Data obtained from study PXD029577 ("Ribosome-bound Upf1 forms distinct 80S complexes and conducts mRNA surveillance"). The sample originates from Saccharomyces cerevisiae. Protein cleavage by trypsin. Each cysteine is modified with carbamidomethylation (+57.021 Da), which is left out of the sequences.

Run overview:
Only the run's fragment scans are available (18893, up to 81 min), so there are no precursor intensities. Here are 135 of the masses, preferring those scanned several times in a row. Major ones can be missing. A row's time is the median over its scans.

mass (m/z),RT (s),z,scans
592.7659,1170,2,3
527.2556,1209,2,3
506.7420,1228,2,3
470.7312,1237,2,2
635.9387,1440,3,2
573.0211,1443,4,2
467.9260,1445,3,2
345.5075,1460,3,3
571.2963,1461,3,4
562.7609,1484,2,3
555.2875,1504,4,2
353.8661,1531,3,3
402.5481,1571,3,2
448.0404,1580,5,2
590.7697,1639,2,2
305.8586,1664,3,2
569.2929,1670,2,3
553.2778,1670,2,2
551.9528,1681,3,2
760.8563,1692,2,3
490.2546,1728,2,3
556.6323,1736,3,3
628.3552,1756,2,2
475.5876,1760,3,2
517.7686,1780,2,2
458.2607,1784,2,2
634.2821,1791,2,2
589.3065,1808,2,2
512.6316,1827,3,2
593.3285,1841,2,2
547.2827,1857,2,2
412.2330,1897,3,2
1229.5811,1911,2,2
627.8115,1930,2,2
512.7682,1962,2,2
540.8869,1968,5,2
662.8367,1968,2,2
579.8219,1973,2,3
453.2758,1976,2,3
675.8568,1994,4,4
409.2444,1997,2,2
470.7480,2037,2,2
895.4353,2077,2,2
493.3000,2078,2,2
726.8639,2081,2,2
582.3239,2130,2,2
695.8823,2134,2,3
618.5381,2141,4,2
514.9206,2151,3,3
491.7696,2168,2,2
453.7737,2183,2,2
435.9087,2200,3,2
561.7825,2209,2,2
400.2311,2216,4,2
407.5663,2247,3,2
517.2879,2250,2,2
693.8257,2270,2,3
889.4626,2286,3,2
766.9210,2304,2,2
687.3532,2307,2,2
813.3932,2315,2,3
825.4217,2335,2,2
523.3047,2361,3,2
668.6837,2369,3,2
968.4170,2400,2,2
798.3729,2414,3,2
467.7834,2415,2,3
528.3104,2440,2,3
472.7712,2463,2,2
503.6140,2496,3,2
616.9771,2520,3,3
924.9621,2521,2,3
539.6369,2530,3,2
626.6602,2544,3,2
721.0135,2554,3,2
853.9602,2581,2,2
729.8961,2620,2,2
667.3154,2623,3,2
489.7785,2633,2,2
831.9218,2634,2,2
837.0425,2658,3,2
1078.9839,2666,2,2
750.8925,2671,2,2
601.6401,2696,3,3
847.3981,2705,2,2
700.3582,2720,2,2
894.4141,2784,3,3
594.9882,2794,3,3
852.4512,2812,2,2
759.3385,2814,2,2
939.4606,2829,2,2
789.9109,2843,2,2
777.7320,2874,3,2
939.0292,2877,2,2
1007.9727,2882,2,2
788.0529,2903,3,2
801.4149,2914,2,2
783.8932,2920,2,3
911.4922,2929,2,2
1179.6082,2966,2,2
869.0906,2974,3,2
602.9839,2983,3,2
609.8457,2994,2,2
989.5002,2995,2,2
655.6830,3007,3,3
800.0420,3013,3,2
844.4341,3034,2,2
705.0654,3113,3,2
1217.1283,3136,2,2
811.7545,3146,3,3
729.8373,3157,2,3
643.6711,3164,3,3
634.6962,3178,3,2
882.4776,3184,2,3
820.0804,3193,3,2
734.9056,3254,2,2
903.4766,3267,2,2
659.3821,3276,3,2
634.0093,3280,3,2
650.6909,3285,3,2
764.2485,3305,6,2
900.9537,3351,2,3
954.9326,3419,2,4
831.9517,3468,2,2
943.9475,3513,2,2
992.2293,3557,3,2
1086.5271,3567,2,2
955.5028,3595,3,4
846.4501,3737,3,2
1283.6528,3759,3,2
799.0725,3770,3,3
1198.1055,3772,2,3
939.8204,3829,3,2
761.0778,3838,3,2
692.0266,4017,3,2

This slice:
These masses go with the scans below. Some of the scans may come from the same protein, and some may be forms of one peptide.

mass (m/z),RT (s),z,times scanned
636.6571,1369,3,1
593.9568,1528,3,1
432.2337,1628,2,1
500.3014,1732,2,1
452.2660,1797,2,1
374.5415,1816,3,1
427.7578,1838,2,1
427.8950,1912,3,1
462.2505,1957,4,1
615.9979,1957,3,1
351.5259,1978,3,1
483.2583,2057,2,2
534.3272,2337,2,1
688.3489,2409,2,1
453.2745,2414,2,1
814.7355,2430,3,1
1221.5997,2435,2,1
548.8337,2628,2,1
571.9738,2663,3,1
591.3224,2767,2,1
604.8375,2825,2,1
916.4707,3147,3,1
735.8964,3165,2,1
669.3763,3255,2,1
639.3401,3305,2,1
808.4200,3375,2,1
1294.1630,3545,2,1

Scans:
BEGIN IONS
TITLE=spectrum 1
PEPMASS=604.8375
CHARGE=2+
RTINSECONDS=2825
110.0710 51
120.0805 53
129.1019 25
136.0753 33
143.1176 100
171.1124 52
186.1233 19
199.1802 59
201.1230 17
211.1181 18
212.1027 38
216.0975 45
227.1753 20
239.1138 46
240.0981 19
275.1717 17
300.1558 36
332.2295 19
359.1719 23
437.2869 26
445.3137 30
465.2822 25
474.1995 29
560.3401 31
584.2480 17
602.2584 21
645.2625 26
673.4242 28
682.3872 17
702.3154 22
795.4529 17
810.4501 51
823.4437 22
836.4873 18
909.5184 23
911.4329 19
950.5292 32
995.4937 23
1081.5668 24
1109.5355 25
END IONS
Matched peaks: 275.1717 y2 | 682.3872 y5 | 810.4501 y7 | 909.5184 y8 | 171.1124 b2 | 300.1558 b3 | 129.1019 y1-H2O | 143.1176 a2 | 120.0805 imm(F)
Candidates, best first:
  GIEVGAFFIQK (prob. 99%)

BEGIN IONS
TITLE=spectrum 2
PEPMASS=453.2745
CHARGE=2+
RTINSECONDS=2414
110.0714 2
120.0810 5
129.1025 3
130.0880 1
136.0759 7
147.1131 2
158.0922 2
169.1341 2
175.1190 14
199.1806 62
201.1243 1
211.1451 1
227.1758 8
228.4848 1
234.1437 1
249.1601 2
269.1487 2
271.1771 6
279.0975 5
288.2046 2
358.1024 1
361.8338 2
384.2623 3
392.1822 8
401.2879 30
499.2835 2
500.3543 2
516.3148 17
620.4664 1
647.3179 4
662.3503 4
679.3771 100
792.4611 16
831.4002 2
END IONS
Matched peaks: 175.1190 y1 | 288.2046 y2 | 401.2879 y3 | 516.3148 y4 | 679.3771 y5 | 792.4611 y6 | 227.1758 b2 | 158.0922 y1-NH3 | 271.1771 y2-NH3 | 384.2623 y3-NH3 | 499.2835 y4-NH3 | 662.3503 y5-NH3 | 199.1806 a2 | 279.0975 internal-YD | 392.1822 internal-IYD | 136.0759 imm(Y)
Candidates, best first:
  LIYDIIR (prob. 99%)

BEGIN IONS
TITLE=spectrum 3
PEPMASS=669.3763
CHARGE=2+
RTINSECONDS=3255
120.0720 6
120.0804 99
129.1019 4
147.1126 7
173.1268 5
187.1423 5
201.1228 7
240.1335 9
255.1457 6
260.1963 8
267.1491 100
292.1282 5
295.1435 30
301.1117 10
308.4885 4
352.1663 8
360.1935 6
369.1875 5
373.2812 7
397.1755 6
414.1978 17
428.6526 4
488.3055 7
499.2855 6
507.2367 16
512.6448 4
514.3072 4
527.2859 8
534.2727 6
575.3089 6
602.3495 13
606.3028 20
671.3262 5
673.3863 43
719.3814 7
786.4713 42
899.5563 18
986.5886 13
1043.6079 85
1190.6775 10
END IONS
Matched peaks: 147.1126 y1 | 260.1963 y2 | 373.2812 y3 | 488.3055 y4 | 602.3495 y5 | 673.3863 y6 | 786.4713 y7 | 899.5563 y8 | 986.5886 y9 | 1043.6079 y10 | 1190.6775 y11 | 295.1435 b2 | 352.1663 b3 | 129.1019 y1-H2O | 534.2727 b5-H2O | 267.1491 a2 | 173.1268 internal-SL-CO | 201.1228 internal-SL | 292.1282 internal-FGS | 301.1117 internal-AND | 414.1978 internal-LAND | 120.0804 imm(F)
Candidates, best first:
  FFGSLLANDILK (prob. 99%)

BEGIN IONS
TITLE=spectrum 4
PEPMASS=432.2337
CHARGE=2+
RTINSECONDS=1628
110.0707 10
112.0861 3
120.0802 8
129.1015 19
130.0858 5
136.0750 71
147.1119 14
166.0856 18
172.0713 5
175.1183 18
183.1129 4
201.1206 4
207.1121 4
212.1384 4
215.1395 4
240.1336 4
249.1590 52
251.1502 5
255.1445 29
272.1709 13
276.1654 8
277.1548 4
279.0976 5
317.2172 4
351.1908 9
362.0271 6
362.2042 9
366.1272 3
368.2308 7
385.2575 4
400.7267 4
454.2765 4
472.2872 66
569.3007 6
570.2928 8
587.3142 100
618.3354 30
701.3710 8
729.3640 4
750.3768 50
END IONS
Matched peaks: 175.1183 y1 | 272.1709 y2 | 385.2575 y3 | 472.2872 y4 | 587.3142 y5 | 750.3768 y6 | 277.1548 b2 | 255.1445 y2-NH3 | 368.2308 y3-NH3 | 454.2765 y4-H2O | 569.3007 y5-H2O | 570.2928 y5-NH3 | 249.1590 a2 | 279.0976 internal-YD | 366.1272 internal-YDS | 112.0861 imm(R-NH3) | 136.0750 imm(Y)
Candidates, best first:
  LYDSLPR (prob. 99%)

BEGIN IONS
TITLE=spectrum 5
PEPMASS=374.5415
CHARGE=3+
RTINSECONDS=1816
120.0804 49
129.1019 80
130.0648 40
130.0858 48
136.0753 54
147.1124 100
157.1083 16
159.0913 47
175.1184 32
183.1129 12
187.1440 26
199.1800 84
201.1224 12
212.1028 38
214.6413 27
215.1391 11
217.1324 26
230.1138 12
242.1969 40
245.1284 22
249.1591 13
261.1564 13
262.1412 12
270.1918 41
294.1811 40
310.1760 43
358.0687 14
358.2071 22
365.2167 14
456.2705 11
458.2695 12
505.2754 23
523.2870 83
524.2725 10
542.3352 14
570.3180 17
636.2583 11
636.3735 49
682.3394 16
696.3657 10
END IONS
Matched peaks: 147.1124 y1 | 310.1760 y2 | 270.1918 b2 | 456.2705 b3 | 570.3180 b4 | 129.1019 y1-H2O | 130.0858 y1-NH3 | 242.1969 a2 | 136.0753 imm(Y) | 159.0913 imm(W)
Candidates, best first:
  RIWNELYK (prob. 99%)

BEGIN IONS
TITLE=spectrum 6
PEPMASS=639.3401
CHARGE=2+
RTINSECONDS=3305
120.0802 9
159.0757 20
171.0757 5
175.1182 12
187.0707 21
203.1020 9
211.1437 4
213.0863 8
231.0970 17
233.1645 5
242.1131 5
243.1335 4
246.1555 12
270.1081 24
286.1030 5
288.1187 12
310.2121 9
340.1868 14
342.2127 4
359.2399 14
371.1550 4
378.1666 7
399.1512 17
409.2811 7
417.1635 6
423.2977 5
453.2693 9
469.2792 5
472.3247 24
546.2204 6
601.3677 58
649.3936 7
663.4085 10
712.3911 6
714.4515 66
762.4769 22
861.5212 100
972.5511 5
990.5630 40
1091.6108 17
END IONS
Matched peaks: 175.1182 y1 | 246.1555 y2 | 359.2399 y3 | 472.3247 y4 | 601.3677 y5 | 714.4515 y6 | 861.5212 y7 | 990.5630 y8 | 1091.6108 y9 | 187.0707 b2 | 288.1187 b3 | 417.1635 b4 | 342.2127 y3-NH3 | 972.5511 y8-H2O | 270.1081 b3-H2O | 399.1512 b4-H2O | 546.2204 b5-H2O | 159.0757 a2 | 203.1020 internal-TE-CO | 213.0863 internal-TE-H2O | 231.0970 internal-TE | 243.1335 internal-IE | 378.1666 internal-TEF | 120.0802 imm(F)
Candidates, best first:
  DATEFIEILAR (prob. 99%)

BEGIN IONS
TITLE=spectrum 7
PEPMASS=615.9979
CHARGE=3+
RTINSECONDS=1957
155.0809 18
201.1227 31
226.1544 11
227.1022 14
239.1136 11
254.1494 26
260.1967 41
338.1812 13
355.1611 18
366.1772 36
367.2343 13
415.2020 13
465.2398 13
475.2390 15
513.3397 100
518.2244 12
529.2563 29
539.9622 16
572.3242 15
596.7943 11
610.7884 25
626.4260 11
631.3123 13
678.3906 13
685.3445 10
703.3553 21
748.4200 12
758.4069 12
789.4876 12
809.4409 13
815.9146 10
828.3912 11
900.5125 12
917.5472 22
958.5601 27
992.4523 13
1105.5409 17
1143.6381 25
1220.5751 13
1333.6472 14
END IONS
Matched peaks: 260.1967 y2 | 513.3397 y5 | 626.4260 y6 | 789.4876 y7 | 917.5472 y8 | 1143.6381 y10 | 572.3242 y10++ | 809.4409 y14++ | 539.9622 y14+++ | 366.1772 b3 | 703.3553 b6 | 529.2563 b9++ | 1220.5751 b10 | 610.7884 b10++ | 1333.6472 b11 | 900.5125 y8-NH3 | 685.3445 b6-H2O | 201.1227 a2 | 338.1812 a3 | 155.0809 internal-PG | 227.1022 internal-PE | 239.1136 internal-TH | 254.1494 internal-PGV | 355.1611 internal-PEQ | 367.2343 internal-IPGV | 475.2390 internal-HVTH | 518.2244 internal-PEQY | 631.3123 internal-PEQYI
Candidates, best first:
  VEHVTHPEQYIPGVLK (prob. 99%)

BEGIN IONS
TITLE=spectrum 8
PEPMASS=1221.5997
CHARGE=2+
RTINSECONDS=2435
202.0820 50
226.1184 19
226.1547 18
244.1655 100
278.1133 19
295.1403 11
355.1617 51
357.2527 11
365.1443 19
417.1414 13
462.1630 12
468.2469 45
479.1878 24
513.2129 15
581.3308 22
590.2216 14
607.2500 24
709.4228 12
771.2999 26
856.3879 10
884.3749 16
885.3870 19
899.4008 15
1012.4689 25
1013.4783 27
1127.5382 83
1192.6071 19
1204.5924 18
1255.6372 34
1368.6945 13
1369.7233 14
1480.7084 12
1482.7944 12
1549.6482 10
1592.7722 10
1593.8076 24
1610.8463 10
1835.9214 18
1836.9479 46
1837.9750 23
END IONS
Matched peaks: 244.1655 y2 | 357.2527 y3 | 1127.5382 y9 | 1255.6372 y10 | 1368.6945 y11 | 1610.8463 y13 | 1835.9214 y15 | 202.0820 b2 | 365.1443 b3 | 479.1878 b4 | 607.2500 b5 | 226.1547 y2-H2O | 899.4008 y7-NH3 | 1012.4689 y8-H2O | 1593.8076 y13-NH3 | 462.1630 b4-NH3 | 590.2216 b5-NH3 | 226.1184 internal-QP | 278.1133 internal-NY | 355.1617 internal-PQE | 468.2469 internal-PQEL | 513.2129 internal-PNWD | 581.3308 internal-PQELI | 709.4228 internal-PQELIK | 1013.4783 y8-H2O 13C
Candidates, best first:
  SNYNQPQELIKPNWDEELPK (prob. 99%)

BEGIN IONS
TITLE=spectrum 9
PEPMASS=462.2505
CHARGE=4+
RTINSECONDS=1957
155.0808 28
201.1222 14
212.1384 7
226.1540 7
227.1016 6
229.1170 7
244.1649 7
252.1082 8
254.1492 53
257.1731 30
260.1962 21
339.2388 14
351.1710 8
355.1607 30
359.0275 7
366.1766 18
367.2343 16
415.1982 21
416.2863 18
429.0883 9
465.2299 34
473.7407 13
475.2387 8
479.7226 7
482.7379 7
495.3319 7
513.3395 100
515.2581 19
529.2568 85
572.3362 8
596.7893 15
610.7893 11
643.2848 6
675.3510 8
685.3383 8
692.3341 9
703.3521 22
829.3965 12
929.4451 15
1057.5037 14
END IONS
Same neutral mass as scan 7, in a different charge state and at about the same time. The peaks in common include scan 7's b3, b6, b9++, b10++, y2 and y5.
Matched peaks: 260.1962 y2 | 416.2863 y4 | 513.3395 y5 | 257.1731 y5++ | 229.1170 b2 | 366.1766 b3 | 703.3521 b6 | 929.4451 b8 | 465.2299 b8++ | 1057.5037 b9 | 529.2568 b9++ | 610.7893 b10++ | 685.3383 b6-H2O | 201.1222 a2 | 155.0808 internal-PG | 227.1016 internal-PE | 254.1492 internal-PGV | 355.1607 internal-PEQ | 367.2343 internal-IPGV | 475.2387 internal-HVTH
Candidates, best first:
  VEHVTHPEQYIPGVLK (prob. 99%)

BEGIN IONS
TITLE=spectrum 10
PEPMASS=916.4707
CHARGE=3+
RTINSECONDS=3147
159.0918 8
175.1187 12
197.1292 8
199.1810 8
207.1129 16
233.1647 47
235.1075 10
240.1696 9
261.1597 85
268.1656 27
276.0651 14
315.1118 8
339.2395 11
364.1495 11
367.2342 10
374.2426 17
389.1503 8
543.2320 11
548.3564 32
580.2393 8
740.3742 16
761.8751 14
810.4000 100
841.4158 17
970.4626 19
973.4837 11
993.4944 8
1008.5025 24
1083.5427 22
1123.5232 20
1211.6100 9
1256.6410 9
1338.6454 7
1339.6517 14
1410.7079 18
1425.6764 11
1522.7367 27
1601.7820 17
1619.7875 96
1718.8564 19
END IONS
Matched peaks: 175.1187 y1 | 548.3564 y4 | 1008.5025 y8 | 1123.5232 y9 | 1338.6454 y11 | 1425.6764 y12 | 1522.7367 y13 | 761.8751 y13++ | 1619.7875 y14 | 810.4000 y14++ | 1718.8564 y15 | 261.1597 b2 | 374.2426 b3 | 1601.7820 y14-H2O | 841.4158 b7-H2O | 233.1647 a2 | 197.1292 internal-VP | 268.1656 internal-PGI | 276.0651 internal-DC | 315.1118 internal-CPG | 367.2342 internal-PGIV | 389.1503 internal-IDC
Candidates, best first:
  IFLIDCPGIVPPSSKDSEEDILFR (prob. 99%)

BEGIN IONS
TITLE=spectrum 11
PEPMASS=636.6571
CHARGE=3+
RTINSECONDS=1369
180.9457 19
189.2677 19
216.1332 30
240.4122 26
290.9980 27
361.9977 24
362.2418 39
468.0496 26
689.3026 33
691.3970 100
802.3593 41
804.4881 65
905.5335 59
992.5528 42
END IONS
Matched peaks: 362.2418 y3 | 691.3970 y6 | 804.4881 y7 | 905.5335 y8 | 992.5528 y9 | 802.3593 b7 | 216.1332 internal-SK
Candidates, best first:
  KLDDSENNSTLSEISKK (prob. 90%)

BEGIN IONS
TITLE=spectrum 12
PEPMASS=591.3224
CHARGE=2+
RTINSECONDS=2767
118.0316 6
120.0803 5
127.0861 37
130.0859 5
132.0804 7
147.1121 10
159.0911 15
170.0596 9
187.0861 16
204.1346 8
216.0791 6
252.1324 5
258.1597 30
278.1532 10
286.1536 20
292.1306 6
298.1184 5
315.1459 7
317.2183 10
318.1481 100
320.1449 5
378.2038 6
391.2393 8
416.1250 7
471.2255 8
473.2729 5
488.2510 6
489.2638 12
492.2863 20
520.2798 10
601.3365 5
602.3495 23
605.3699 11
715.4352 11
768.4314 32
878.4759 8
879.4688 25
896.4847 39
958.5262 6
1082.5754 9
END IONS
Matched peaks: 147.1121 y1 | 278.1532 y2 | 391.2393 y3 | 492.2863 y4 | 605.3699 y5 | 768.4314 y6 | 896.4847 y7 | 1082.5754 y8 | 286.1536 b2 | 130.0859 y1-NH3 | 878.4759 y7-H2O | 879.4688 y7-NH3 | 258.1597 a2 | 292.1306 internal-QY | 315.1459 internal-WQ | 378.2038 internal-YIT | 159.0911 imm(W)
Candidates, best first:
  VWQYITLMK (prob. 99%)

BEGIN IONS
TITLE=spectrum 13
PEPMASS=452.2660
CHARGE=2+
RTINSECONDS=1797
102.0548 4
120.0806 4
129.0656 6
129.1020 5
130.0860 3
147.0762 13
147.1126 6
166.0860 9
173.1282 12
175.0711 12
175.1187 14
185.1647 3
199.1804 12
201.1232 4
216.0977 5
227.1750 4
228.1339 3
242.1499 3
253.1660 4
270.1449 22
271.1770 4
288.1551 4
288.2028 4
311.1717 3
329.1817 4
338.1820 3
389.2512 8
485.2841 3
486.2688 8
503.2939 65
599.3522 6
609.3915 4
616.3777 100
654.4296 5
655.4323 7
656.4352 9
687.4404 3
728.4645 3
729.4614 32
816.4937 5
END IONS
Matched peaks: 175.1187 y1 | 288.2028 y2 | 389.2512 y3 | 503.2939 y4 | 616.3777 y5 | 729.4614 y6 | 816.4937 y7 | 175.0711 b2 | 288.1551 b3 | 271.1770 y2-NH3 | 485.2841 y4-H2O | 486.2688 y4-NH3 | 599.3522 y5-NH3 | 270.1449 b3-H2O | 147.0762 a2 | 173.1282 internal-SI-CO | 199.1804 internal-II-CO | 201.1232 internal-SI | 216.0977 internal-NT | 227.1750 internal-II | 228.1339 internal-IN | 311.1717 internal-INT-H2O | 329.1817 internal-INT
Candidates, best first:
  SSIINTLR (prob. 99%)

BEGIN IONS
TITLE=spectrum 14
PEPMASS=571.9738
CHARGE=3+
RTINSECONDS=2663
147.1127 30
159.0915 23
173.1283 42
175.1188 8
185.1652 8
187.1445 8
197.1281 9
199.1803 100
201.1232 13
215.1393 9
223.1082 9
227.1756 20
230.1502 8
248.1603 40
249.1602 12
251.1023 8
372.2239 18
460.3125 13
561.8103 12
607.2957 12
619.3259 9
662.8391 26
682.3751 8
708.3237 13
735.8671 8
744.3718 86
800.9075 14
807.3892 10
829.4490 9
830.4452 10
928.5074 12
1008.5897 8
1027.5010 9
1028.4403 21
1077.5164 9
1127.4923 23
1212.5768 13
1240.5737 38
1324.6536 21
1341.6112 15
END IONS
Matched peaks: 147.1127 y1 | 248.1603 y2 | 460.3125 y4 | 561.8103 y9++ | 619.3259 y10++ | 662.8391 y11++ | 744.3718 y12++ | 800.9075 y13++ | 227.1756 b2 | 230.1502 y2-H2O | 372.2239 b3-H2O | 199.1803 a2 | 187.1445 internal-LT-CO | 197.1281 internal-LT-H2O | 215.1393 internal-LT | 223.1082 internal-YS-CO | 251.1023 internal-YS
Candidates, best first:
  IIYSDDYLRDVLTK (prob. 99%)

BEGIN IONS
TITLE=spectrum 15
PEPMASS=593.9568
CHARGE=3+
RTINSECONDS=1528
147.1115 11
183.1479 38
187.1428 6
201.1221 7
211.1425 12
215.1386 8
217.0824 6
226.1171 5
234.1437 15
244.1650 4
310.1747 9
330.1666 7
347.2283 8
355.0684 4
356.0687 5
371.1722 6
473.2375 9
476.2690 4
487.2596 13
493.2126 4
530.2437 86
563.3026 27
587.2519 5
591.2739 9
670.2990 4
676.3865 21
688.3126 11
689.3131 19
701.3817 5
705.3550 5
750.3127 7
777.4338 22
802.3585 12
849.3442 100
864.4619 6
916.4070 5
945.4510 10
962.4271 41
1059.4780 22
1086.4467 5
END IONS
Compared with scan 11, the neutral mass is about 128.10 Da lighter. Recurring here: scan 11's b7. Shifted by that mass: scan 11's y3 to 234.1437 (y2 here), y6 to 563.3026 (y5 here), y7 to 676.3865 (y6 here), y8 to 777.4338 (y7 here), y9 to 864.4619 (y8 here).
Matched peaks: 147.1115 y1 | 234.1437 y2 | 347.2283 y3 | 476.2690 y4 | 563.3026 y5 | 676.3865 y6 | 777.4338 y7 | 864.4619 y8 | 688.3126 b6 | 802.3585 b7 | 916.4070 b8 | 670.2990 b6-H2O | 493.2126 b9-H2O++ | 330.1666 internal-LSE
Candidates, best first:
  KLDDSENNSTLSEISK (prob. 99%)
Another precursor seems to contribute: GAPICSEYYK, 2+, precursor 594.27. Ions: 226.1171 b3 | 310.1747 y2 | 473.2375 y3 | 689.3131 y5 | 849.3442 y6 | 962.4271 y7 | 1059.4780 y8

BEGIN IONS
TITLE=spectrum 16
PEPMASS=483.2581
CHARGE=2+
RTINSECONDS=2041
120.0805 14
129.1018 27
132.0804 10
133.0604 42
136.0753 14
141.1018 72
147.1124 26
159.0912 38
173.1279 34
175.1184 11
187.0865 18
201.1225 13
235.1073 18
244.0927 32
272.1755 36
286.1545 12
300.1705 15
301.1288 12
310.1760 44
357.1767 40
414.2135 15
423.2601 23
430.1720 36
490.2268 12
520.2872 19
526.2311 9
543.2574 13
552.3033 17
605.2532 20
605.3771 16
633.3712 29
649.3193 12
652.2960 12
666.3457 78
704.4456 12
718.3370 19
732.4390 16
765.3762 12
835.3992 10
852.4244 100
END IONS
Against scan 5, this peptide measures about 156.10 Da lighter. Recurring here: scan 5's y1 and y2. Shifted by that mass: scan 5's b3 to 300.1705 (b2 here), b4 to 414.2135 (b3 here).
Matched peaks: 147.1124 y1 | 310.1760 y2 | 423.2601 y3 | 552.3033 y4 | 666.3457 y5 | 852.4244 y6 | 300.1705 b2 | 414.2135 b3 | 543.2574 b4 | 129.1018 y1-H2O | 649.3193 y5-NH3 | 835.3992 y6-NH3 | 526.2311 b4-NH3 | 272.1755 a2 | 244.0927 internal-NE | 301.1288 internal-WN | 357.1767 internal-NEL | 430.1720 internal-WNE | 136.0753 imm(Y) | 159.0912 imm(W)
Candidates, best first:
  IWNELYK (prob. 99%)
Another precursor seems to contribute: RVTYLVLDEADR, 3+, precursor 483.93. Ions: 175.1184 y1 | 490.2268 y4 | 520.2872 b4 | 605.2532 y5 | 633.3712 b5 | 718.3370 y6 | 732.4390 b6

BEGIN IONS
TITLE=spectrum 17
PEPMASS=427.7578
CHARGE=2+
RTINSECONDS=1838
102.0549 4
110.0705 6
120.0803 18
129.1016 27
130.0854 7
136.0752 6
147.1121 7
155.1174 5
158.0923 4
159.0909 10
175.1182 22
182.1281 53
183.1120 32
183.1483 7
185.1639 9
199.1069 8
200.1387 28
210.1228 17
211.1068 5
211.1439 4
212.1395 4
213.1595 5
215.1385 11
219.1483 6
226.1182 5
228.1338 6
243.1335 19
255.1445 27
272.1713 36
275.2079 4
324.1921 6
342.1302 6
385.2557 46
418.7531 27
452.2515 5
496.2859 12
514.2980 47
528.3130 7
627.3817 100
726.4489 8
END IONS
Matched peaks: 175.1182 y1 | 272.1713 y2 | 385.2557 y3 | 514.2980 y4 | 627.3817 y5 | 726.4489 y6 | 228.1338 b2 | 158.0923 y1-NH3 | 255.1445 y2-NH3 | 496.2859 y4-H2O | 210.1228 b2-H2O | 211.1068 b2-NH3 | 324.1921 b3-NH3 | 452.2515 b4-H2O | 200.1387 a2 | 418.7531 precursor-H2O++ | 183.1483 internal-IP-CO | 185.1639 internal-VL-CO | 211.1439 internal-IP | 213.1595 internal-VL | 215.1385 internal-LE-CO | 243.1335 internal-LE | 102.0549 imm(E)
Candidates, best first:
  QVLEIPR (prob. 99%)

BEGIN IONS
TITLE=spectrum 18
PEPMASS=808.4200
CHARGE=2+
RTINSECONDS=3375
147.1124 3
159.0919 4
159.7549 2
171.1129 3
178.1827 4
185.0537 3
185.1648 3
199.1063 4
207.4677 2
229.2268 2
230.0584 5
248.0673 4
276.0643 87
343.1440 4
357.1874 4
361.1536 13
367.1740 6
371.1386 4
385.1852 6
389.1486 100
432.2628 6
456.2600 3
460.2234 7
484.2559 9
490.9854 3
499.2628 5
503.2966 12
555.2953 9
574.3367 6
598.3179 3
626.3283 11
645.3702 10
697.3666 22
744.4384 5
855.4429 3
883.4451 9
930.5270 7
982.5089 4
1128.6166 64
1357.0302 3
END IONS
Matched peaks: 147.1124 y1 | 432.2628 y3 | 503.2966 y4 | 574.3367 y5 | 645.3702 y6 | 744.4384 y7 | 1128.6166 y10 | 276.0643 b2 | 389.1486 b3 | 371.1386 b3-H2O | 248.0673 a2 | 361.1536 a3 | 171.1129 internal-VA | 199.1063 internal-PT | 367.1740 internal-PTW-H2O | 385.1852 internal-PTW | 484.2559 internal-VPTW | 555.2953 internal-PTWVA | 626.3283 internal-PTWVAA | 159.0919 imm(W)
Candidates, best first:
  CDLVPTWVAAAWVK (prob. 99%)

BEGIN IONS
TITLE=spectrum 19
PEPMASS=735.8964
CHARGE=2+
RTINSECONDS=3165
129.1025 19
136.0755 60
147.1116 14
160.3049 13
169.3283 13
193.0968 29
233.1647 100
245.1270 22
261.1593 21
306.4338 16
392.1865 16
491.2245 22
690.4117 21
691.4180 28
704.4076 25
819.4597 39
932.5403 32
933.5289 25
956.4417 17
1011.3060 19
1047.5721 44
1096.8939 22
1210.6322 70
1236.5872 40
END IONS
Matched peaks: 690.4117 y6 | 819.4597 y7 | 932.5403 y8 | 1047.5721 y9 | 1210.6322 y10 | 261.1593 b2 | 245.1270 y2-NH3 | 233.1647 a2 | 136.0755 imm(Y)
Candidates, best first:
  FLYDLETTLLSR (prob. 90%)

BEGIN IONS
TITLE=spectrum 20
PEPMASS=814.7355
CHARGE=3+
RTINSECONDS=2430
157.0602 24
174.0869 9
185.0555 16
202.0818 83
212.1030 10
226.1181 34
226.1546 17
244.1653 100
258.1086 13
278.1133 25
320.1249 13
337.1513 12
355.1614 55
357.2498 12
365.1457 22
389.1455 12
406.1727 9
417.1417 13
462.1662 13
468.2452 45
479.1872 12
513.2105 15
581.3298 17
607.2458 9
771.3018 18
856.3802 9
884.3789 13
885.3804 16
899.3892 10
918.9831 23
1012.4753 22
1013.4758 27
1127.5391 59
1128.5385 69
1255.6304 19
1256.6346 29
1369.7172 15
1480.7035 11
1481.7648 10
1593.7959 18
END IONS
Same neutral mass as scan 8, in a different charge state and at about the same time. The peaks in common include that scan's b2, b3, b4, b5, y2, y3, y9 and y10.
Matched peaks: 244.1653 y2 | 357.2498 y3 | 1127.5391 y9 | 1255.6304 y10 | 202.0818 b2 | 365.1457 b3 | 479.1872 b4 | 607.2458 b5 | 226.1546 y2-H2O | 1012.4753 y8-H2O | 185.0555 b2-NH3 | 462.1662 b4-NH3 | 174.0869 a2 | 337.1513 a3 | 212.1030 internal-PN | 226.1181 internal-QP | 258.1086 internal-QE | 278.1133 internal-NY | 355.1614 internal-PQE | 406.1727 internal-YNQ | 468.2452 internal-PQEL | 513.2105 internal-PNWD | 581.3298 internal-PQELI | 1013.4758 y8-H2O 13C | 1128.5385 y9 13C | 1256.6346 y10 13C
Candidates, best first:
  SNYNQPQELIKPNWDEELPK (prob. 90%)

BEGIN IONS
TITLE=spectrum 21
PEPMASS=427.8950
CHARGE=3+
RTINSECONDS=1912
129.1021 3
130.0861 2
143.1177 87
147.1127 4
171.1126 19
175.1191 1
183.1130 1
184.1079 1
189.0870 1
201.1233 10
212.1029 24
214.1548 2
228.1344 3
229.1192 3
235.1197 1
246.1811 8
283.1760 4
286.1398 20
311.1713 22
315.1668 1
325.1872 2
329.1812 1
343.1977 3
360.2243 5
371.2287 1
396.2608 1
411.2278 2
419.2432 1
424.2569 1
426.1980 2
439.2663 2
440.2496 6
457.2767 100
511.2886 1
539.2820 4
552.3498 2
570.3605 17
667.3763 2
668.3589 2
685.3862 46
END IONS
Matched peaks: 147.1127 y1 | 228.1344 b2 | 329.1812 b3 | 457.2767 b4 | 570.3605 b5 | 129.1021 y1-H2O | 130.0861 y1-NH3 | 311.1713 b3-H2O | 439.2663 b4-H2O | 440.2496 b4-NH3 | 552.3498 b5-H2O
Candidates, best first:
  NLTKLCGNHPK (prob. 90%)

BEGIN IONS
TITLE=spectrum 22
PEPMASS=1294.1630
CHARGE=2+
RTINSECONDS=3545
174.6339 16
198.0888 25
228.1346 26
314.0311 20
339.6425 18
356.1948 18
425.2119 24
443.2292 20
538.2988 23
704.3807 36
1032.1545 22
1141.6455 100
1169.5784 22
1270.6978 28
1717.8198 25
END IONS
Matched peaks: 704.3807 y6 | 1141.6455 y10 | 1270.6978 y11 | 228.1346 b2 | 356.1948 b3 | 443.2292 b4 | 425.2119 b4-H2O | 538.2988 b5-H2O
Candidates, best first:
  NLQSILNSSSSWEPLQVSLEDIK (prob. 90%)

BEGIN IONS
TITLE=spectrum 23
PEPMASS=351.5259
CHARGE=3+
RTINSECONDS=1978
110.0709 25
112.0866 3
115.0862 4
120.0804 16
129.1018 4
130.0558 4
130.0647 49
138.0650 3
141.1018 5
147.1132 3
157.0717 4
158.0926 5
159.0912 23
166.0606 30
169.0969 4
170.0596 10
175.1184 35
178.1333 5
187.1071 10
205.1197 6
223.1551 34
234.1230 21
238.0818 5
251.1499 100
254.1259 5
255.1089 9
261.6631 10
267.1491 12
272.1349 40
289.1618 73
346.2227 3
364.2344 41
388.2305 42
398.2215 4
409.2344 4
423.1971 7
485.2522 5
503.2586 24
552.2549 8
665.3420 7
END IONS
Matched peaks: 175.1184 y1 | 289.1618 y2 | 388.2305 y3 | 503.2586 y4 | 251.1499 b2 | 364.2344 b3 | 665.3420 b5 | 158.0926 y1-NH3 | 272.1349 y2-NH3 | 485.2522 y4-H2O | 346.2227 b3-H2O | 223.1551 a2 | 552.2549 internal-HLWD | 110.0709 imm(H) | 112.0866 imm(R-NH3) | 159.0912 imm(W)
Candidates, best first:
  IHLWDVNR (prob. 99%)

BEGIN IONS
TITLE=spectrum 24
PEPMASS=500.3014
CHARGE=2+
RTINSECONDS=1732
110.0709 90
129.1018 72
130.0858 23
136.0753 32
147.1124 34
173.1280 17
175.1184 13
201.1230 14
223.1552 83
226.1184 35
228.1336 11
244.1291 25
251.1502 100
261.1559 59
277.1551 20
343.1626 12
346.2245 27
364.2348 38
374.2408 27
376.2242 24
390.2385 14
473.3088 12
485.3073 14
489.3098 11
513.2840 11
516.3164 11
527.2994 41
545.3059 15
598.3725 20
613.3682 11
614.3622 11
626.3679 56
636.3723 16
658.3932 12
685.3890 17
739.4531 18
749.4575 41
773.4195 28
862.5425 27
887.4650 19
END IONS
Matched peaks: 147.1124 y1 | 261.1559 y2 | 374.2408 y3 | 473.3088 y4 | 636.3723 y5 | 749.4575 y6 | 862.5425 y7 | 251.1502 b2 | 364.2348 b3 | 527.2994 b4 | 626.3679 b5 | 739.4531 b6 | 129.1018 y1-H2O | 130.0858 y1-NH3 | 244.1291 y2-NH3 | 346.2245 b3-H2O | 223.1552 a2 | 598.3725 a5 | 228.1336 internal-LN | 277.1551 internal-IY | 376.2242 internal-IYV | 390.2385 internal-LIY | 489.3098 internal-LIYV | 110.0709 imm(H) | 136.0753 imm(Y)
Candidates, best first:
  HLIYVLNK (prob. 99%)

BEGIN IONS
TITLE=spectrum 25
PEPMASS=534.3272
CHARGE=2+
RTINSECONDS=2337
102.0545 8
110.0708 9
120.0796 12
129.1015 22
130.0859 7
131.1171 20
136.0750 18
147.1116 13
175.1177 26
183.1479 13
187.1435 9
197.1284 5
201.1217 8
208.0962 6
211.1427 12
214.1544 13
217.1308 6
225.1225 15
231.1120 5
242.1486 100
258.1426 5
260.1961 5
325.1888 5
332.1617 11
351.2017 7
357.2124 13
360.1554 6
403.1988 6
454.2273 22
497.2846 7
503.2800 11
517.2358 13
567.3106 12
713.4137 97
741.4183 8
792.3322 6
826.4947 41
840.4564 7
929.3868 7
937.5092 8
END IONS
Matched peaks: 147.1116 y1 | 260.1961 y2 | 503.2800 y4 | 713.4137 y6 | 357.2124 y6++ | 826.4947 y7 | 242.1486 b2 | 129.1015 y1-H2O | 130.0859 y1-NH3 | 225.1225 b2-NH3 | 214.1544 a2 | 183.1479 internal-IP-CO | 211.1427 internal-IP | 454.2273 internal-PLNE | 567.3106 internal-PLNEI | 102.0545 imm(E)
Candidates, best first:
  LQIPLNEIK (prob. 99%)

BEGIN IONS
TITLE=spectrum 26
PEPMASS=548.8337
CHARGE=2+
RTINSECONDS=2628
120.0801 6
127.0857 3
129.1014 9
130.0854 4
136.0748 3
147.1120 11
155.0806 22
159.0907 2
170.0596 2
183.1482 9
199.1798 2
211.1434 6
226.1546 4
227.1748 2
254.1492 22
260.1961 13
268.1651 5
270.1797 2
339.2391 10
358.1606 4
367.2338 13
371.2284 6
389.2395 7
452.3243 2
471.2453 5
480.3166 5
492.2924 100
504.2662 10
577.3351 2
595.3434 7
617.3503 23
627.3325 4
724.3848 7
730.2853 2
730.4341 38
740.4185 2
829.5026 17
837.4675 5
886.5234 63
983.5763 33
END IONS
Matched peaks: 147.1120 y1 | 260.1961 y2 | 389.2395 y3 | 504.2662 y4 | 617.3503 y5 | 730.4341 y6 | 829.5026 y7 | 886.5234 y8 | 983.5763 y9 | 492.2924 y9++ | 211.1434 b2 | 268.1651 b3 | 367.2338 b4 | 480.3166 b5 | 837.4675 b8 | 129.1014 y1-H2O | 130.0854 y1-NH3 | 371.2284 y3-H2O | 183.1482 a2 | 339.2391 a4 | 452.3243 a5 | 127.0857 internal-PG-CO | 155.0806 internal-PG | 199.1798 internal-IL-CO | 227.1748 internal-IL | 254.1492 internal-PGV | 270.1797 internal-GVI | 358.1606 internal-LDE | 471.2453 internal-ILDE | 595.3434 internal-PGVILD
Candidates, best first:
  IPGVILDELK (prob. 99%)

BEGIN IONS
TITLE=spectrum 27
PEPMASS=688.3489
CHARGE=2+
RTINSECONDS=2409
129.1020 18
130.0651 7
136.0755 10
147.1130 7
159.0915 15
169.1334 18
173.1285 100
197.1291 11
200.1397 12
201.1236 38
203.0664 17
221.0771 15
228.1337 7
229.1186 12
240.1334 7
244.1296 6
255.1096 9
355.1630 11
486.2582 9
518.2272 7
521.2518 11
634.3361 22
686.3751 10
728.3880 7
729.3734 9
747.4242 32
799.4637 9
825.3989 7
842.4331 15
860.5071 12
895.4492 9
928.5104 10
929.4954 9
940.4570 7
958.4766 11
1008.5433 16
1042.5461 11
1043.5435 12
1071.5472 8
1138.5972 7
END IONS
Matched peaks: 221.0771 y2 | 201.1236 b2 | 686.3751 b6 | 799.4637 b7 | 928.5104 b8 | 1042.5461 b9 | 203.0664 y2-H2O | 1138.5972 b10-NH3 | 173.1285 a2 | 486.2582 internal-IDKE | 1043.5435 b9 13C
Candidates, best first:
  SIIDKELENIDS (prob. 99%)

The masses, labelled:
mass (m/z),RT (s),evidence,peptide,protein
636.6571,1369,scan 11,KLDDSENNSTLSEISKK,SGD1
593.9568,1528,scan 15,KLDDSENNSTLSEISK,SGD1
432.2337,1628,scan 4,LYDSLPR,SGD1
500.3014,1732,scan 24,HLIYVLNK,NOG2
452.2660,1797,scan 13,SSIINTLR,NOG2
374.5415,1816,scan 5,RIWNELYK,NOG2
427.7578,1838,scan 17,QVLEIPR,SGD1
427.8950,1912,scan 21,NLTKLCGNHPK,SCC2
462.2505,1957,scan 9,VEHVTHPEQYIPGVLK,NOG2
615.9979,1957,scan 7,VEHVTHPEQYIPGVLK,NOG2
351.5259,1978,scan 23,IHLWDVNR,SOF1
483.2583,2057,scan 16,IWNELYK,NOG2
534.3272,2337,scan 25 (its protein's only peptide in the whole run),LQIPLNEIK,LAM6 (rests on one peptide)
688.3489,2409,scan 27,SIIDKELENIDS,SGD1
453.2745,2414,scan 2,LIYDIIR,SGD1
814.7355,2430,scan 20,SNYNQPQELIKPNWDEELPK,DBP2
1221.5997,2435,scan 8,SNYNQPQELIKPNWDEELPK,DBP2
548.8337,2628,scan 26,IPGVILDELK,SGD1
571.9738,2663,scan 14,IIYSDDYLRDVLTK,SGD1
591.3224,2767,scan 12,VWQYITLMK,NOG2
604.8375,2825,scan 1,GIEVGAFFIQK,SGD1
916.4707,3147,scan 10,IFLIDCPGIVPPSSKDSEEDILFR,NOG2
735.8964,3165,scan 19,FLYDLETTLLSR,SCC2
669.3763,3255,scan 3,FFGSLLANDILK,SGD1
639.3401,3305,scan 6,DATEFIEILAR,NOG2
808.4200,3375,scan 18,CDLVPTWVAAAWVK,NOG2
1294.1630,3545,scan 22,NLQSILNSSSSWEPLQVSLEDIK,SGD1

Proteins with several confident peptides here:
- Scans 1, 2, 3, 4, 11, 14, 15, 17, 22, 26 and 27: 11 peptides of Suppressor of glycerol defect protein 1 (SGD1, Q06132). These scans cover residues 9-18, 321-337, 360-366, 407-417, 466-472, 556-578, 675-681, 761-772, 822-835 and 888-899 of its 899 residues.
- Scans 5, 6, 7, 9, 10, 12, 13, 16, 18 and 24: 9 peptides of Nucleolar GTP-binding protein 2 (NOG2, P53742). These scans cover residues 210-217, 254-275, 329-336, 352-360, 362-385, 390-405 and 423-433 of its 486 residues.
- Scans 19 and 21: 2 peptides of Sister chromatid cohesion protein 2 (SCC2, Q04002). These scans cover residues 990-1001 and 1120-1130 of its 1493 residues.